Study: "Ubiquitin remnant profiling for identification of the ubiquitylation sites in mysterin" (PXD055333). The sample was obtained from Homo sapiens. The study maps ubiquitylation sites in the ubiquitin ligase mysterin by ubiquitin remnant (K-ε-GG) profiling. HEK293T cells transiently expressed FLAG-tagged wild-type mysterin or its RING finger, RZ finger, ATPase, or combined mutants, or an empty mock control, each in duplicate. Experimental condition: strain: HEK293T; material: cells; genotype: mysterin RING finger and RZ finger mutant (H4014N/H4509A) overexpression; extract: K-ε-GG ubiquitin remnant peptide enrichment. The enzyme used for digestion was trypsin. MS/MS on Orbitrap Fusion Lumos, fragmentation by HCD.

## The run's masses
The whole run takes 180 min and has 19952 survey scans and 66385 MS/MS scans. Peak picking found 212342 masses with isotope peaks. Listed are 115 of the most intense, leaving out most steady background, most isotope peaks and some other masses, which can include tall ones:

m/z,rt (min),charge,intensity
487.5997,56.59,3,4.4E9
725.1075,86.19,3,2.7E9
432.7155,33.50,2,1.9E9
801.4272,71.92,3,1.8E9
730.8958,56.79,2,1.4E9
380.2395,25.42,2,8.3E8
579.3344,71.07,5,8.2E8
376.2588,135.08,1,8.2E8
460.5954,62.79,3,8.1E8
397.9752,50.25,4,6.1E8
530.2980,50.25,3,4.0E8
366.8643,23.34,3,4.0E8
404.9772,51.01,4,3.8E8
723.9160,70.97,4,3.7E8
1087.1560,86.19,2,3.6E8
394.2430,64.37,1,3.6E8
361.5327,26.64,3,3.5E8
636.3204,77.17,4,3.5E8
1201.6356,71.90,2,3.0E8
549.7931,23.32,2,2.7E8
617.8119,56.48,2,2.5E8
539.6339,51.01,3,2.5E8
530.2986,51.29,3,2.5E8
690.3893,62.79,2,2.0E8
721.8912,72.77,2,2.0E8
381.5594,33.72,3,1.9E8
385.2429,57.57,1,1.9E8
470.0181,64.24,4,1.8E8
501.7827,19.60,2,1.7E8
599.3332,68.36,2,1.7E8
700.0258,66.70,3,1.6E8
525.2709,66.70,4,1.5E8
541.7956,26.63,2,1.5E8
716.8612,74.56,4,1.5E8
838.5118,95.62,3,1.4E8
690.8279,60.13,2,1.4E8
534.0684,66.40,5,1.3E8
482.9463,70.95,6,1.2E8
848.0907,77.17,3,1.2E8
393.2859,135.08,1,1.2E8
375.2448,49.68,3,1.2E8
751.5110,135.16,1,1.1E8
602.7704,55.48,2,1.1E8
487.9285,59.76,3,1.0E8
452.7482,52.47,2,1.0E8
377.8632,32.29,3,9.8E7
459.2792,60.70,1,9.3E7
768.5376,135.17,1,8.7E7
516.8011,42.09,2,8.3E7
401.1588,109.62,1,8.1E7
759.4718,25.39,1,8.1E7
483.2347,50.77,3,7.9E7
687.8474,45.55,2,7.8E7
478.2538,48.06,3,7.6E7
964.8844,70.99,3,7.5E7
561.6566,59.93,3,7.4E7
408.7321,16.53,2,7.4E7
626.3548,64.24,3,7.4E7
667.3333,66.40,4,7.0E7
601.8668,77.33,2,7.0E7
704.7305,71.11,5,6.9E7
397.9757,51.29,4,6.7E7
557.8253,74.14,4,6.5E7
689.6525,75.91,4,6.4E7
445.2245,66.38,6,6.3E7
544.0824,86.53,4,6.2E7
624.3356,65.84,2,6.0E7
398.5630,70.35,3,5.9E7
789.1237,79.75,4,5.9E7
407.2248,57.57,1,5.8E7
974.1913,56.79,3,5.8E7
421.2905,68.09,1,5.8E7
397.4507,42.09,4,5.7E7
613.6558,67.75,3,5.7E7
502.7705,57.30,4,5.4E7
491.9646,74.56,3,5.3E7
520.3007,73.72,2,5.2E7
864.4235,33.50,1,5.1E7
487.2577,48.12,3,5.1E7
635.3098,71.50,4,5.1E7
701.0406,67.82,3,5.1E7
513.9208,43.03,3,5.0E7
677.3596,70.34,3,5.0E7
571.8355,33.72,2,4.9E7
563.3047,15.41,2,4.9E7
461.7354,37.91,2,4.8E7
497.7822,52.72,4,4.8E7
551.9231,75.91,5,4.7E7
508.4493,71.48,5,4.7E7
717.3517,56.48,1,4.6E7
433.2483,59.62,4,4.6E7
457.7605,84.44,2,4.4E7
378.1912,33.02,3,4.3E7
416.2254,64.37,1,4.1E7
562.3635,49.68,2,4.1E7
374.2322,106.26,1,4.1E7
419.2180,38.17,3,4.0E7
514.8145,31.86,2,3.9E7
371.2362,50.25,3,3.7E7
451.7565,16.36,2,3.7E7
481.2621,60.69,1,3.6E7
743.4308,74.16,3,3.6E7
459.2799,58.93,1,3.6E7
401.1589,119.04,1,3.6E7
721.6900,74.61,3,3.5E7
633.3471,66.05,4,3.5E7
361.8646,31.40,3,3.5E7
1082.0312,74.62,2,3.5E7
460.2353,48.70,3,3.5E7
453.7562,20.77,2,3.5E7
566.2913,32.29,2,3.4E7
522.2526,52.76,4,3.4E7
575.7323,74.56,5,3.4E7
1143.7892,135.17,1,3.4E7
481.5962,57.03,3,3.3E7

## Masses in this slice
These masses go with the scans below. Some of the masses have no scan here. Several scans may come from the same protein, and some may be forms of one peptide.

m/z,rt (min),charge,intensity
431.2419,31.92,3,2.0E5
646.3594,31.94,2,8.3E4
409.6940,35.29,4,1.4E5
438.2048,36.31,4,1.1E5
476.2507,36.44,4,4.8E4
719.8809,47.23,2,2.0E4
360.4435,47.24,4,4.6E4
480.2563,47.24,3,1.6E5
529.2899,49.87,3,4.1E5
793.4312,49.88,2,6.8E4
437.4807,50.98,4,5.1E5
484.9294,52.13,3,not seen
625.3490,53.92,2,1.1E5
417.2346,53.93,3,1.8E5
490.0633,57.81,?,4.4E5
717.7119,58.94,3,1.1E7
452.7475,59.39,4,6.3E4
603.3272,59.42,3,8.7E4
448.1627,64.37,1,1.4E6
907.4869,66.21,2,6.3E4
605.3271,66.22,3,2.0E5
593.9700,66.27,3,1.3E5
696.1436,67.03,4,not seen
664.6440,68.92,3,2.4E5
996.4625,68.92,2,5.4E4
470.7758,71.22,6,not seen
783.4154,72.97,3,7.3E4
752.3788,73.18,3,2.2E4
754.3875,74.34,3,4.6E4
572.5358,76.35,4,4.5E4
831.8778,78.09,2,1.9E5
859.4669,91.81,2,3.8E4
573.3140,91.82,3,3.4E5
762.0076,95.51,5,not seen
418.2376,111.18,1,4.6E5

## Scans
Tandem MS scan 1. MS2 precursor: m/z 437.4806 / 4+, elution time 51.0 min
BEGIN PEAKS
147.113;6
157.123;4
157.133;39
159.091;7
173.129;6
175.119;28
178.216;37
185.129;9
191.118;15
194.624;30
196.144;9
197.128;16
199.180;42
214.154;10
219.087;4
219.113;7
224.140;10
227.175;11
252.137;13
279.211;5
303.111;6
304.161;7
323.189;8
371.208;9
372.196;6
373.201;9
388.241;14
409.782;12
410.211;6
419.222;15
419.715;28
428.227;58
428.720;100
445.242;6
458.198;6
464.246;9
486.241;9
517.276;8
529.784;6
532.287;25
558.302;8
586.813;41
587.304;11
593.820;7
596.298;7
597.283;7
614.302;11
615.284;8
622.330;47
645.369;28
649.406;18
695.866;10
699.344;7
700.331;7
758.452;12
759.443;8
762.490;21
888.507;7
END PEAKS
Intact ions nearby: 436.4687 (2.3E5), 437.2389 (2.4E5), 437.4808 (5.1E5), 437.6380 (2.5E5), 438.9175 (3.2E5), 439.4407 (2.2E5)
Peptide: AIEK[+114.0429]MNGMLLNDRK (prob. 0.99)
Source protein: Polyadenylate-binding protein 1 (PABPC1, P11940) (or a close relative)
Matched peaks:
ion	m/z
y1+	147.113
a2+	157.133
b2+	185.129
y5++	323.189
y4+	532.287
y10-H2O++	587.304
y10++	596.298
y5+	645.369
y6+	758.452

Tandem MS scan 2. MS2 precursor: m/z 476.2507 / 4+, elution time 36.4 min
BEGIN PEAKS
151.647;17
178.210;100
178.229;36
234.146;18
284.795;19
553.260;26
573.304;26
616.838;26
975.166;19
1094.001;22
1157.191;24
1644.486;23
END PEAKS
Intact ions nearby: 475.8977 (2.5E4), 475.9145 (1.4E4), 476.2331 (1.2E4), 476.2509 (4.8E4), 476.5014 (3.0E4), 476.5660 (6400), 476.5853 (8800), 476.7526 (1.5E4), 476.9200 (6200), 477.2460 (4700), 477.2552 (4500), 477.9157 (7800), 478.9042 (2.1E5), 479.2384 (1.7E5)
Peptide: EEKPSVSK[+114.0429]EEKPSVSK (prob. 0.40) / EEKPSVSKEEK[+114.0429]PSVSK (prob. 0.20) / another sequence or form (prob. 0.40)
The fragments leave the site open.
Source protein: Band 4.1-like protein 2 (EPB41L2, O43491), if the peptide is right
Matched peaks for the first candidate:
ion	m/z
y2+	234.146
b5-H2O+	553.260
y9++	573.304
y10++	616.838

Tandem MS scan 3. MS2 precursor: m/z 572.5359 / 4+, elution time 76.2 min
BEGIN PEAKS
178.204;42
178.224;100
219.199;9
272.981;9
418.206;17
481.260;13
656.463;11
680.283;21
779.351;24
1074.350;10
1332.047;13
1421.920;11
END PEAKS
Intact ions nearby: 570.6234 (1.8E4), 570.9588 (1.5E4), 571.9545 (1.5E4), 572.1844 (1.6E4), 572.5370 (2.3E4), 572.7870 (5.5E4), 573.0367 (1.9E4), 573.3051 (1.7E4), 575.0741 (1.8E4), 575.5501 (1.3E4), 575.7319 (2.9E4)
Peptide: KEFSPFGTITSAK[+114.0429]VMMEGGR (prob. 0.30) / K[+114.0429]EFSPFGTITSAKVMMEGGR (prob. 0.30) / another sequence or form (prob. 0.40)
The fragments leave the site open.
Source protein: Polyadenylate-binding protein 1 (PABPC1, P11940), if the peptide is right
Matched peaks for the first candidate:
ion	m/z
y4+	418.206
y6+	680.283
y7+	779.351

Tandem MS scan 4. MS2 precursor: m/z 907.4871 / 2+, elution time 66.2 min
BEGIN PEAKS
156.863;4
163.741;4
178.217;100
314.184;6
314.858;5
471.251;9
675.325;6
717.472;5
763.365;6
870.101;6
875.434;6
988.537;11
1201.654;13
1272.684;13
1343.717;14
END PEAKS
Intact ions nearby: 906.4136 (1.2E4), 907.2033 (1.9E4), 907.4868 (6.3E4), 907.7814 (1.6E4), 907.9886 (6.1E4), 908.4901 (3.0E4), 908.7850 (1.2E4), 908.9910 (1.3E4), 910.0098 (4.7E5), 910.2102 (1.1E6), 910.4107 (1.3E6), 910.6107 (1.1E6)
Peptide: DIK[+114.0429]AANVLLSEQGDVK (prob. 0.90)
Source protein: Serine/threonine-protein kinase 26 (STK26, Q9P289) (or a close relative)
Matched peaks:
ion	m/z
b3+	471.251
y6+	675.325
y8+	875.434
y9+	988.537
y11+	1201.654
y12+	1272.684
y13+	1343.717

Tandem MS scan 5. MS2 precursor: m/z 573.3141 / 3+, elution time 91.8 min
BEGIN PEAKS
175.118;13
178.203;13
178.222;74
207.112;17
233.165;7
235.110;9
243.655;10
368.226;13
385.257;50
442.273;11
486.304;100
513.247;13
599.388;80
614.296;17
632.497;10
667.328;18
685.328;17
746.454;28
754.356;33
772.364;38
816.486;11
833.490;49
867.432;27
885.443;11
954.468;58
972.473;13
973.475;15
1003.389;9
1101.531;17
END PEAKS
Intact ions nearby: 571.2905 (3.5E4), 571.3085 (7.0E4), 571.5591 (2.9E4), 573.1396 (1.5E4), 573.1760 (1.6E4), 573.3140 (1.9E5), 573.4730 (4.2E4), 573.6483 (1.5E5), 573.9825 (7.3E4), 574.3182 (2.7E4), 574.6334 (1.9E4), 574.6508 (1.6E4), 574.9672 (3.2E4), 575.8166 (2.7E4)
Peptide: DFIHTASISFLTPLR (prob. 0.99)
Source protein: Endophilin-B2 (SH3GLB2, Q9NR46)
Matched peaks:
ion	m/z
y1+	175.118
a2+	235.110
y4++	243.655
y3-NH3+	368.226
y3+	385.257
y4+	486.304
b4+	513.247
y5+	599.388
b5+	614.296
b6-H2O+	667.328
b6+	685.328
y6+	746.454
b7-H2O+	754.356
b7+	772.364
y7+	833.490
b8-H2O+	867.432
b8+	885.443
b9-H2O+	954.468
b9+	972.473
b9+ 13C	973.475
b10-H2O+	1101.531

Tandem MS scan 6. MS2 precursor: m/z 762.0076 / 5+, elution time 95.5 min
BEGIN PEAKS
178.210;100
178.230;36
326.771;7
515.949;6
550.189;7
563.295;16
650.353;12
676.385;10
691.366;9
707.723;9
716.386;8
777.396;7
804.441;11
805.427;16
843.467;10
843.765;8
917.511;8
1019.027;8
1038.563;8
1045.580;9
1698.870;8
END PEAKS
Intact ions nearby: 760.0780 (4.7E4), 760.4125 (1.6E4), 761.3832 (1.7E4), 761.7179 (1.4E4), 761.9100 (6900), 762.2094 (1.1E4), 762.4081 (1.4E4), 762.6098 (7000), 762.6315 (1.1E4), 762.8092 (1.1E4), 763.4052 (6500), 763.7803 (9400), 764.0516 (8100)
Peptide: AFLHALLHSDNTAALHHLTVHNIAYQLQLMSAVR (prob. 0.60) / another sequence or form (prob. 0.40)
Source protein: Queuine tRNA-ribosyltransferase catalytic subunit 1 (QTRT1, Q9BXR0), if the peptide is right
Matched peaks:
ion	m/z
y5+	563.295
y6+	676.385
y7+	804.441
b22+++	805.427
y8+	917.511
y18-H2O++	1038.563
y9+	1045.580

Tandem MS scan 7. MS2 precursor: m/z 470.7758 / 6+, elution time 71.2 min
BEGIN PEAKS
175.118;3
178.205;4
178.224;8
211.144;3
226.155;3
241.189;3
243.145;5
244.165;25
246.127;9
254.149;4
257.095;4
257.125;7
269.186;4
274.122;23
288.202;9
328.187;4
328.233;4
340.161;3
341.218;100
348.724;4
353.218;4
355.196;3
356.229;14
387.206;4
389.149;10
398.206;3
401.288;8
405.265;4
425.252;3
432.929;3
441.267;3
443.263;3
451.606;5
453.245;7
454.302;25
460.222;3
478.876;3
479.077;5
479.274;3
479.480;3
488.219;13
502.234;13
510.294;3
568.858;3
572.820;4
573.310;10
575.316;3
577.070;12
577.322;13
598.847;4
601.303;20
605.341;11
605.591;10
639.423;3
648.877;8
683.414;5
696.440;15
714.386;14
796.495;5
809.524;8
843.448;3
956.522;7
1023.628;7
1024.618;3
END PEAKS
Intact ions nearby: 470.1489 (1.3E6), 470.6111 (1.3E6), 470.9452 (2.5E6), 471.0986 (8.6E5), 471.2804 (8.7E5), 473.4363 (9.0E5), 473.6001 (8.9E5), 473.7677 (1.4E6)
Peptide: unidentified

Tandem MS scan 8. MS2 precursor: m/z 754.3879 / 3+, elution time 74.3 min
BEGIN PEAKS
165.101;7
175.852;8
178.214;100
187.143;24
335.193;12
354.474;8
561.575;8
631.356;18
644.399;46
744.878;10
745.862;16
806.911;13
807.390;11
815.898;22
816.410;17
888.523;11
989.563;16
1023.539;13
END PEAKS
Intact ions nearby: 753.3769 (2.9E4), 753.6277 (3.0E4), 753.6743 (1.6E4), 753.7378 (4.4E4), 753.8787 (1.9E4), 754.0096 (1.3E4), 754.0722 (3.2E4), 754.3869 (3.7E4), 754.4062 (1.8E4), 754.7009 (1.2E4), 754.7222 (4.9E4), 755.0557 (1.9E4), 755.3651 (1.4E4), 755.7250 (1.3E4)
Peptide: FQK[+114.0429]IPN[+0.9840]GENETMIPVLTSK (prob. 0.80) / FQK[+114.0429]IPNGEN[+0.9840]ETMIPVLTSK (prob. 0.10)
Source protein: Calcium-transporting ATPase type 2C member 1 (ATP2C1, P98194)
Matched peaks for the first candidate:
ion	m/z
y3+	335.193
b4+	631.356
y6+	644.399
y15-NH3++	807.390
y15++	815.898
y8+	888.523
y9+	989.563

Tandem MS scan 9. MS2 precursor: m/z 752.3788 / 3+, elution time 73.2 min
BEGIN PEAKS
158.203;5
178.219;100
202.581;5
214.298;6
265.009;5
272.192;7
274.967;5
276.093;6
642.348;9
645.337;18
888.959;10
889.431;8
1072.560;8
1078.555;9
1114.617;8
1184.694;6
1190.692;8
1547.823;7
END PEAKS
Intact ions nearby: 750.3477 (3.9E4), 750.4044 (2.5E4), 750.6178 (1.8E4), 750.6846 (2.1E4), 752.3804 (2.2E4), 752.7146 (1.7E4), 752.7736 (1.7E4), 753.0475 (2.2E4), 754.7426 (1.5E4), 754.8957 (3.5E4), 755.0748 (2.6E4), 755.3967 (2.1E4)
Peptide: not identified

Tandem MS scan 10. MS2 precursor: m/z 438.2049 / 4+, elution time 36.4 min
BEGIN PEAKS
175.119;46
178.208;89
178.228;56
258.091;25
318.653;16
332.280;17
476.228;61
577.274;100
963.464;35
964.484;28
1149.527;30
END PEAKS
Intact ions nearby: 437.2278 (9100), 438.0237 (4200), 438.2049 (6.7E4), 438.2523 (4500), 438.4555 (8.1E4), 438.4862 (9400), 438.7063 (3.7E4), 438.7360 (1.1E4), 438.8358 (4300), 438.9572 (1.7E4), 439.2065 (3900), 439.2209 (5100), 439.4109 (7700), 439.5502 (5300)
Peptide: K[+114.0429]TPC[+57.0215]GEGSK[+114.0429]TWDR (prob. 0.35) / another sequence or form (prob. 0.65)
Source protein: Small ribosomal subunit protein uS10 (RPS20, P60866), if the peptide is right
Matched peaks:
ion	m/z
y1+	175.119
int(PC[+57.0215])	258.091
y3+	476.228
y4+	577.274
y7+	963.464
y9+	1149.527

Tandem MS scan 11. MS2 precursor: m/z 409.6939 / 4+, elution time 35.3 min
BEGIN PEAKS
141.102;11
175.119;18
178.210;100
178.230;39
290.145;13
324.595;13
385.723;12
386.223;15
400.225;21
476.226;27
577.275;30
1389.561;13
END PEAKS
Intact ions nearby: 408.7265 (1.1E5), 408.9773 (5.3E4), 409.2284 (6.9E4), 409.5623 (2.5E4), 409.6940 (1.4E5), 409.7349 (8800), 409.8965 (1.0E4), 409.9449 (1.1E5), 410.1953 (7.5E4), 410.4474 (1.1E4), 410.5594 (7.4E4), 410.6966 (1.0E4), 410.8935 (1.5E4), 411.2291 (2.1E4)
Peptide: KTPC[+57.0215]GEGSK[+114.0429]TWDR (prob. 0.55) / K[+114.0429]TPC[+57.0215]GEGSKTWDR (prob. 0.35)
The fragments leave the site open.
Source protein: Small ribosomal subunit protein uS10 (RPS20, P60866)
Matched peaks for the first candidate:
ion	m/z
y1+	175.119
y2+	290.145
y3+	476.226
y4+	577.275
y11-NH3+	1389.561

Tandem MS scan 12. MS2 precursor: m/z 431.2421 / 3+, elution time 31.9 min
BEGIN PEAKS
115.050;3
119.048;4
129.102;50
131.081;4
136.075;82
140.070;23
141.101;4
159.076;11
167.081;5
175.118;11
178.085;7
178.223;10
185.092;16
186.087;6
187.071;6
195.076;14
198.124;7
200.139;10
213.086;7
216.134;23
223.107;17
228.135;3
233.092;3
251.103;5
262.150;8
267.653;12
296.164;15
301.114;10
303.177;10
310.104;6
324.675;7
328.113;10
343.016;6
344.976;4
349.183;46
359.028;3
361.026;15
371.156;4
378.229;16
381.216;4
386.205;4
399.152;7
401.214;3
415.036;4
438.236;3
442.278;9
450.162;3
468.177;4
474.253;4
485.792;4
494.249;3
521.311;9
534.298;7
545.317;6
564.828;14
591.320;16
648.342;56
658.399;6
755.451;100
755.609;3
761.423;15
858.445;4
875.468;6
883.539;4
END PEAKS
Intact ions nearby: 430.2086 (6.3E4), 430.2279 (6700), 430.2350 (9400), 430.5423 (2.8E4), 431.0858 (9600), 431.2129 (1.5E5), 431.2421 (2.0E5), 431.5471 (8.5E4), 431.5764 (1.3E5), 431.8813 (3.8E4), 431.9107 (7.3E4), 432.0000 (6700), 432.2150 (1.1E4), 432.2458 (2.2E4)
Peptide: YSASKPLK[+114.0429]GAR (prob. 0.99)
Source protein: Adenosylhomocysteinase (AHCY, P23526)
Matched peaks:
ion	m/z
immonium Y	136.075
y1+	175.118
a2+	223.107
b2-H2O+	233.092
b2+	251.103
y3+	303.177
y6++	378.229
y7++	442.278
y8++	485.792
y9++	521.311
y4+	545.317
y10++	564.828
y5+	658.399
y6+	755.451
y7+	883.539

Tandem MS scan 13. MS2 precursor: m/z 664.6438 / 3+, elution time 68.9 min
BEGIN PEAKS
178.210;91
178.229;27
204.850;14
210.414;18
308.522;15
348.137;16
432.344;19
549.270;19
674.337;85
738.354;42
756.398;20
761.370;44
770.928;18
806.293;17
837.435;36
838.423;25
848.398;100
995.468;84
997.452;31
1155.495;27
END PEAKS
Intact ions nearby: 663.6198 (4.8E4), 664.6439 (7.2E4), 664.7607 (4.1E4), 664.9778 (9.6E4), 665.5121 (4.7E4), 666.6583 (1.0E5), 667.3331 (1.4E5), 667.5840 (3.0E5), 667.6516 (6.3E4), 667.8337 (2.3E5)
Peptide: SK[+114.0429]GFGFVC[+57.0215]FSSPEEATK (prob. 0.90)
Source protein: Polyadenylate-binding protein 1 (PABPC1, P11940) (or a close relative)
Matched peaks:
ion	m/z
y6+	674.337
b6+	738.354
y7+	761.370
b7+	837.435
y8+	848.398
y9+	995.468
b8+	997.452
y10+	1155.495

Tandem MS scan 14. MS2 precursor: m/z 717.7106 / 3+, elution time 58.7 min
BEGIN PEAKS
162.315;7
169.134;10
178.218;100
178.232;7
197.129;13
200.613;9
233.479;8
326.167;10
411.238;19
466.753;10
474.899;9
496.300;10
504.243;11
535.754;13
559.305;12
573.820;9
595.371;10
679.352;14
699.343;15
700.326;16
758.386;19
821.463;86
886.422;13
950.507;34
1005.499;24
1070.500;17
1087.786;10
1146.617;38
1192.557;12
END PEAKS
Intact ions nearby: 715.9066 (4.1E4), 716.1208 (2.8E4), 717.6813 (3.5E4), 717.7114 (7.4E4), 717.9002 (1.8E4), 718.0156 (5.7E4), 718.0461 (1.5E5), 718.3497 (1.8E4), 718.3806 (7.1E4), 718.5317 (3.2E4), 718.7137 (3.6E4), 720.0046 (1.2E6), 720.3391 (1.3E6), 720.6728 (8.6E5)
Peptide: [+42.0106]-AFKDTGK[+114.0429]TPVEPEVAIHR (prob. 0.80) / [+42.0106]-AFK[+114.0429]DTGKTPVEPEVAIHR (prob. 0.10)
The fragments leave the site open.
Source protein: Small ribosomal subunit protein uS10 (RPS20, P60866)
Matched peaks for the first candidate:
ion	m/z
int(PV-CO)	169.134
int(PV)	197.129
y7++	411.238
y8-H2O++	466.753
y4+	496.300
b4+	504.243
y10++	573.820
y5+	595.371
y7+	821.463
y8+	950.507
b8+	1005.499
y10+	1146.617

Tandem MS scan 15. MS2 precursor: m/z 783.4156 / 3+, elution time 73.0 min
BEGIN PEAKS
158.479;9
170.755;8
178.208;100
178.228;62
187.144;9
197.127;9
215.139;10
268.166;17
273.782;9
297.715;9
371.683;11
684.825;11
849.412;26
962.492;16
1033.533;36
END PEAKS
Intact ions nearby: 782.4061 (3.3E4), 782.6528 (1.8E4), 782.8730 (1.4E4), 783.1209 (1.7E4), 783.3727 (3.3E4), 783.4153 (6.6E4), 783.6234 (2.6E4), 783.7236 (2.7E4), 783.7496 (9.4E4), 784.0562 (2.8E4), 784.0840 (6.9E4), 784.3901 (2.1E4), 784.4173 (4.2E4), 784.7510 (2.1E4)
Peptide: LTAMTLK[+114.0429]TNQVAIAQTLEC[+57.0215]K (prob. 0.60) / another sequence or form (prob. 0.40)
Source protein: Nocturnin (NOCT, Q9UK39), if the peptide is right
Matched peaks:
ion	m/z
a2+	187.144
b2-H2O+	197.127
b2+	215.139
b3-H2O+	268.166
y7+	849.412
y8+	962.492
y9+	1033.533

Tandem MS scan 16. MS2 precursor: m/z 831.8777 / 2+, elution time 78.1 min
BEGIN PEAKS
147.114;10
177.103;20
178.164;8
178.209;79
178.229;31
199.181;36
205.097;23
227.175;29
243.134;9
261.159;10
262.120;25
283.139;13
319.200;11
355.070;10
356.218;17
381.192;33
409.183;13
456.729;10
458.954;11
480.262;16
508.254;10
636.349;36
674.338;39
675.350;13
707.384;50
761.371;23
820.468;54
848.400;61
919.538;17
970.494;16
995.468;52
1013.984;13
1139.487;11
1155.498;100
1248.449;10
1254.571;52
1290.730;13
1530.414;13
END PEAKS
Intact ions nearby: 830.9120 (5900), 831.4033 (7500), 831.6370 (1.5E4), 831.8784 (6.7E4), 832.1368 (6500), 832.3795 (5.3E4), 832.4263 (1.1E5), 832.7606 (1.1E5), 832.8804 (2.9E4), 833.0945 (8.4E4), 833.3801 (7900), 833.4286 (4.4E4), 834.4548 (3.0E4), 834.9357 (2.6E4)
Compared with scan 13, this peptide measures about 329.17 Da lighter. Shared peaks include scan 13's y6+, y7+, y8+, y9+ and y10+. Moved by the same mass: scan 13's b6+ to 409.183 (b4+ here), b7+ to 508.254 (b5+ here).
Peptide: GFGFVC[+57.0215]FSSPEEATK (prob. 0.99)
Source protein: Polyadenylate-binding protein 1 (PABPC1, P11940) (or a close relative)
Matched peaks:
ion	m/z
y1+	147.114
a2+	177.103
b2+	205.097
b3+	262.120
y3+	319.200
y7++	381.192
b4+	409.183
a5+	480.262
b5+	508.254
y6+	674.338
y7+	761.371
y8+	848.400
y9+	995.468
y10+	1155.498
y11+	1254.571

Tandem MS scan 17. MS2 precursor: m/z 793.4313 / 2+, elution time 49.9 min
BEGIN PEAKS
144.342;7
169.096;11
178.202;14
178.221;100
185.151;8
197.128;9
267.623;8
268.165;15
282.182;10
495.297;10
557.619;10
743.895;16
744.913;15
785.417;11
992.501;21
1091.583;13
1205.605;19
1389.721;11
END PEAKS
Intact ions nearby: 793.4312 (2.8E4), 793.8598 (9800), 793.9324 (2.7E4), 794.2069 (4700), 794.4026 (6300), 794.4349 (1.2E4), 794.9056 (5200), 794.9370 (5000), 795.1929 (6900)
Peptide: VPAINVNDSVTK[+114.0429]SK (prob. 0.85) / another sequence or form (prob. 0.15)
Source protein: Adenosylhomocysteinase (AHCY, P23526)
Matched peaks:
ion	m/z
b2+	197.128
b3+	268.165
int(PAI)	282.182
b5+	495.297
y13++	743.895
y8+	992.501
y9+	1091.583
y10+	1205.605
y12+	1389.721

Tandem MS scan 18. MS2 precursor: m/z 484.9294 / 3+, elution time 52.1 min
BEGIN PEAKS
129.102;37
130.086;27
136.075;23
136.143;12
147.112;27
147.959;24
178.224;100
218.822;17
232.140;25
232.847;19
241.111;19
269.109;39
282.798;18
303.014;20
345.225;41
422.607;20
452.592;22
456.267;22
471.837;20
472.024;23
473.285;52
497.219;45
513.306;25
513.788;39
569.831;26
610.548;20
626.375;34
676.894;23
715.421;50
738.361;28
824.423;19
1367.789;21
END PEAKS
Peptide: HMLDLQK[+114.0429]QLGR (prob. 0.99)
Source protein: Endophilin-B2 (SH3GLB2, Q9NR46)
Matched peaks:
ion	m/z
y2+	232.140
a2+	241.111
b2+	269.109
y3+	345.225
y4+	473.285
b4+	497.219
y5+	715.421
b6+	738.361

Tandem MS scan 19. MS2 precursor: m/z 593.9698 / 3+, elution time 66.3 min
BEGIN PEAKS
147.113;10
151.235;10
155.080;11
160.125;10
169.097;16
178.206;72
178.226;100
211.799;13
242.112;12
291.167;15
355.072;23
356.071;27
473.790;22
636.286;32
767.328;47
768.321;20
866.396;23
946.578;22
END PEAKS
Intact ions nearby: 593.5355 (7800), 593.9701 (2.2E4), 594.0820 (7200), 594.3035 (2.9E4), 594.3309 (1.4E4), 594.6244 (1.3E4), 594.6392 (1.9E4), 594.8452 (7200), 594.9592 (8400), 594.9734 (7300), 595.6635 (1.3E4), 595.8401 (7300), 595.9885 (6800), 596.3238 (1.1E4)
Peptide: FGPALSVK[+114.0429]VMTDESGK (prob. 0.90)
Source protein: Polyadenylate-binding protein 1 (PABPC1, P11940) (or a close relative)
Matched peaks:
ion	m/z
y1+	147.113
y3+	291.167
y6+	636.286
y7+	767.328
y8+	866.396

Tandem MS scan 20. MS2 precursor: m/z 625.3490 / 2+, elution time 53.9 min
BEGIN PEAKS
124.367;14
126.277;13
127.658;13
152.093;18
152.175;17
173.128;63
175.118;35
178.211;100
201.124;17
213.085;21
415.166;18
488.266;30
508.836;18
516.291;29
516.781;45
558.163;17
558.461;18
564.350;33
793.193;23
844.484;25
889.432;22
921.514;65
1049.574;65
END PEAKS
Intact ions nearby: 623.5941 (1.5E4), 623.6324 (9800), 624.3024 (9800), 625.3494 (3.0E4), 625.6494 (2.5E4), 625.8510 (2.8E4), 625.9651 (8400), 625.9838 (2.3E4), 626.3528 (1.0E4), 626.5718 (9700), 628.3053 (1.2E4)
Peptide: SLQDK[+114.0429]YLLR (prob. 0.99)
Source protein: Deubiquitinating protein VCPIP1 (VCPIP1, Q96JH7)
Matched peaks:
ion	m/z
a2+	173.128
y1+	175.118
b2+	201.124
y7-NH3++	516.781
y4+	564.350
y6+	921.514
y7+	1049.574

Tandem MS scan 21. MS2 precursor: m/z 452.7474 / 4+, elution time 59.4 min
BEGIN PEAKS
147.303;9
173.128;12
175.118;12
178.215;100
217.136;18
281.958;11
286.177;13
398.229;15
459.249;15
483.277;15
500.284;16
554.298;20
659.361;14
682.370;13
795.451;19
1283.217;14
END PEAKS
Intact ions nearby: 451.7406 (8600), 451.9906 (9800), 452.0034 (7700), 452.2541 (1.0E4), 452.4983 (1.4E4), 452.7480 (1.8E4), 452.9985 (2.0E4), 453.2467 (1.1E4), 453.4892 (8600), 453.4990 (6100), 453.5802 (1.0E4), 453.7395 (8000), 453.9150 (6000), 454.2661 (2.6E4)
Peptide: SK[+114.0429]VDEAVAVLQAHQAK (prob. 0.90)
Source protein: Polyadenylate-binding protein 1 (PABPC1, P11940) (or a close relative)
Matched peaks:
ion	m/z
y7++	398.229
y4+	483.277
y5+	554.298
y6+	682.370
y7+	795.451

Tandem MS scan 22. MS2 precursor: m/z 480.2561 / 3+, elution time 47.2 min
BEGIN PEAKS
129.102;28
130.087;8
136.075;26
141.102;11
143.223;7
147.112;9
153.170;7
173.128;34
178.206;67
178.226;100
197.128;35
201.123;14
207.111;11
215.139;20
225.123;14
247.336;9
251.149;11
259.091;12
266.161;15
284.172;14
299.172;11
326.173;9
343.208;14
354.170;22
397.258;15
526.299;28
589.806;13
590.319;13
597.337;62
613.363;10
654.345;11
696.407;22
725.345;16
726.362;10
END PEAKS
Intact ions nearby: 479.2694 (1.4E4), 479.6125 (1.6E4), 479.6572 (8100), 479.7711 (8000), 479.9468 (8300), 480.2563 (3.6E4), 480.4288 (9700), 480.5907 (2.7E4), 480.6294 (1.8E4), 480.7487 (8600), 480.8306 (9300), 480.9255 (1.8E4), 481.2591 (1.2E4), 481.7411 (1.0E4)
Peptide: ELEEK[+114.0429]VAELHK (prob. 0.99)
Source protein: Band 4.1-like protein 2 (EPB41L2, O43491)
Matched peaks:
ion	m/z
y1-H2O+	129.102
y1-NH3+	130.087
y1+	147.112
a2+	215.139
b2-H2O+	225.123
y2-H2O+	266.161
y2+	284.172
y5++	299.172
b3-H2O+	354.170
y3+	397.258
y4+	526.299
y9-H2O++	589.806
y5+	597.337
y6+	696.407
b5-H2O+	725.345

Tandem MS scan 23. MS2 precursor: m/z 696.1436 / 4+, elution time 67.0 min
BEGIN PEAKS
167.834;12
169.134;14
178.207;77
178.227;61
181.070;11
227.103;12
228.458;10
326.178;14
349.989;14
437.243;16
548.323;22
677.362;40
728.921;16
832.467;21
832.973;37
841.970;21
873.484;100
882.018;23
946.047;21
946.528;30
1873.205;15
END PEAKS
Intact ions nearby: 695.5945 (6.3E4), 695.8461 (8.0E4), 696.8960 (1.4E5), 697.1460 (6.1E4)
Peptide: QHVQILK[+114.0429]QRPLPEVQPVEIYPR (prob. 0.60) / another sequence or form (prob. 0.40)
Source protein: Tripartite motif-containing protein 59 (TRIM59, Q8IWR1) (or a close relative), if the peptide is right
Matched peaks:
ion	m/z
int(PE)	227.103
y7++	437.243
y4+	548.323
y5+	677.362
b13-H2O++	832.467
b13-NH3++	832.973
y7+	873.484
b14-H2O++	882.018
b15-H2O++	946.047
b15-NH3++	946.528

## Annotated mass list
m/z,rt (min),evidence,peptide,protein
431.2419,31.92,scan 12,YSASKPLK[+114.0429]GAR,AHCY
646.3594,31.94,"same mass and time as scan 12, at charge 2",YSASKPLK[+114.0429]GAR,AHCY
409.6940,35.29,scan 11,KTPC[+57.0215]GEGSK[+114.0429]TWDR (site uncertain),RPS20
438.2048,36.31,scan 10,K[+114.0429]TPC[+57.0215]GEGSK[+114.0429]TWDR (only a guess),"RPS20, if the peptide is right"
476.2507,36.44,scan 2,EEKPSVSK[+114.0429]EEKPSVSK (only a guess),"EPB41L2, if the peptide is right"
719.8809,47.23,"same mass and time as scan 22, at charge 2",ELEEK[+114.0429]VAELHK,EPB41L2
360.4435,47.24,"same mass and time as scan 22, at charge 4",ELEEK[+114.0429]VAELHK,EPB41L2
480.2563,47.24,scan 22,ELEEK[+114.0429]VAELHK,EPB41L2
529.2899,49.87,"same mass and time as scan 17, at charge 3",VPAINVNDSVTK[+114.0429]SK,AHCY
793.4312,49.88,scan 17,VPAINVNDSVTK[+114.0429]SK,AHCY
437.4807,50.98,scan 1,AIEK[+114.0429]MNGMLLNDRK,PABPC1 (or a close relative)
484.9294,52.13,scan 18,HMLDLQK[+114.0429]QLGR,SH3GLB2
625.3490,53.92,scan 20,SLQDK[+114.0429]YLLR,VCPIP1
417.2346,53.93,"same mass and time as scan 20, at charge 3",SLQDK[+114.0429]YLLR,VCPIP1
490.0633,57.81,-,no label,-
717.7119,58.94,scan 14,[+42.0106]-AFKDTGK[+114.0429]TPVEPEVAIHR (site uncertain),RPS20
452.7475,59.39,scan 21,SK[+114.0429]VDEAVAVLQAHQAK,PABPC1 (or a close relative)
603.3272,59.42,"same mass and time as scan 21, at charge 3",SK[+114.0429]VDEAVAVLQAHQAK,PABPC1 (or a close relative)
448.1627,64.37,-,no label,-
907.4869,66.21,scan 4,DIK[+114.0429]AANVLLSEQGDVK,STK26 (or a close relative)
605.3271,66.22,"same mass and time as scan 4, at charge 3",DIK[+114.0429]AANVLLSEQGDVK,STK26 (or a close relative)
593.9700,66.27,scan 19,FGPALSVK[+114.0429]VMTDESGK,PABPC1 (or a close relative)
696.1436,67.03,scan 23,QHVQILK[+114.0429]QRPLPEVQPVEIYPR (uncertain),"TRIM59 (or a close relative), if the peptide is right"
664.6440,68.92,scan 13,SK[+114.0429]GFGFVC[+57.0215]FSSPEEATK,PABPC1 (or a close relative)
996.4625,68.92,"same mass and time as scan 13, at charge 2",SK[+114.0429]GFGFVC[+57.0215]FSSPEEATK,PABPC1 (or a close relative)
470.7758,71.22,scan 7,no label,-
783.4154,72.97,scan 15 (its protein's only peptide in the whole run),LTAMTLK[+114.0429]TNQVAIAQTLEC[+57.0215]K (uncertain),"NOCT, if the peptide is right (rests on one peptide)"
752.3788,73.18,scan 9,no label,-
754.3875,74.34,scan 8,FQK[+114.0429]IPN[+0.9840]GENETMIPVLTSK (uncertain),ATP2C1
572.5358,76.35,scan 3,KEFSPFGTITSAK[+114.0429]VMMEGGR (only a guess),"PABPC1, if the peptide is right"
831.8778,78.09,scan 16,GFGFVC[+57.0215]FSSPEEATK,PABPC1 (or a close relative)
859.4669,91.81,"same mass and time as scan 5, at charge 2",DFIHTASISFLTPLR,SH3GLB2
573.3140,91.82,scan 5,DFIHTASISFLTPLR,SH3GLB2
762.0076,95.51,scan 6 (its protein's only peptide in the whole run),AFLHALLHSDNTAALHHLTVHNIAYQLQLMSAVR (uncertain),"QTRT1, if the peptide is right (rests on one peptide)"
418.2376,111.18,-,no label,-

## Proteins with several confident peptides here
- Scans 1, 13, 16, 19 and 21: 5 peptides of Polyadenylate-binding protein 1 (PABPC1, P11940). These scans cover residues 154-167, 214-229, 332-348 and 605-620 of its 636 residues. Each could also come from a close relative. Scan 3 may belong here too.
- Scans 5 and 18: 2 peptides of Endophilin-B2 (SH3GLB2, Q9NR46). These scans cover residues 131-145 and 270-280 of its 395 residues.
- Scans 11 and 14: 2 peptides of Small ribosomal subunit protein uS10 (RPS20, P60866). These scans cover residues 2-19 and 67-79 of its 119 residues. Scan 10 may belong here too.
- Scans 12 and 17: 2 peptides of Adenosylhomocysteinase (AHCY, P23526). These scans cover residues 39-49 and 175-188 of its 432 residues.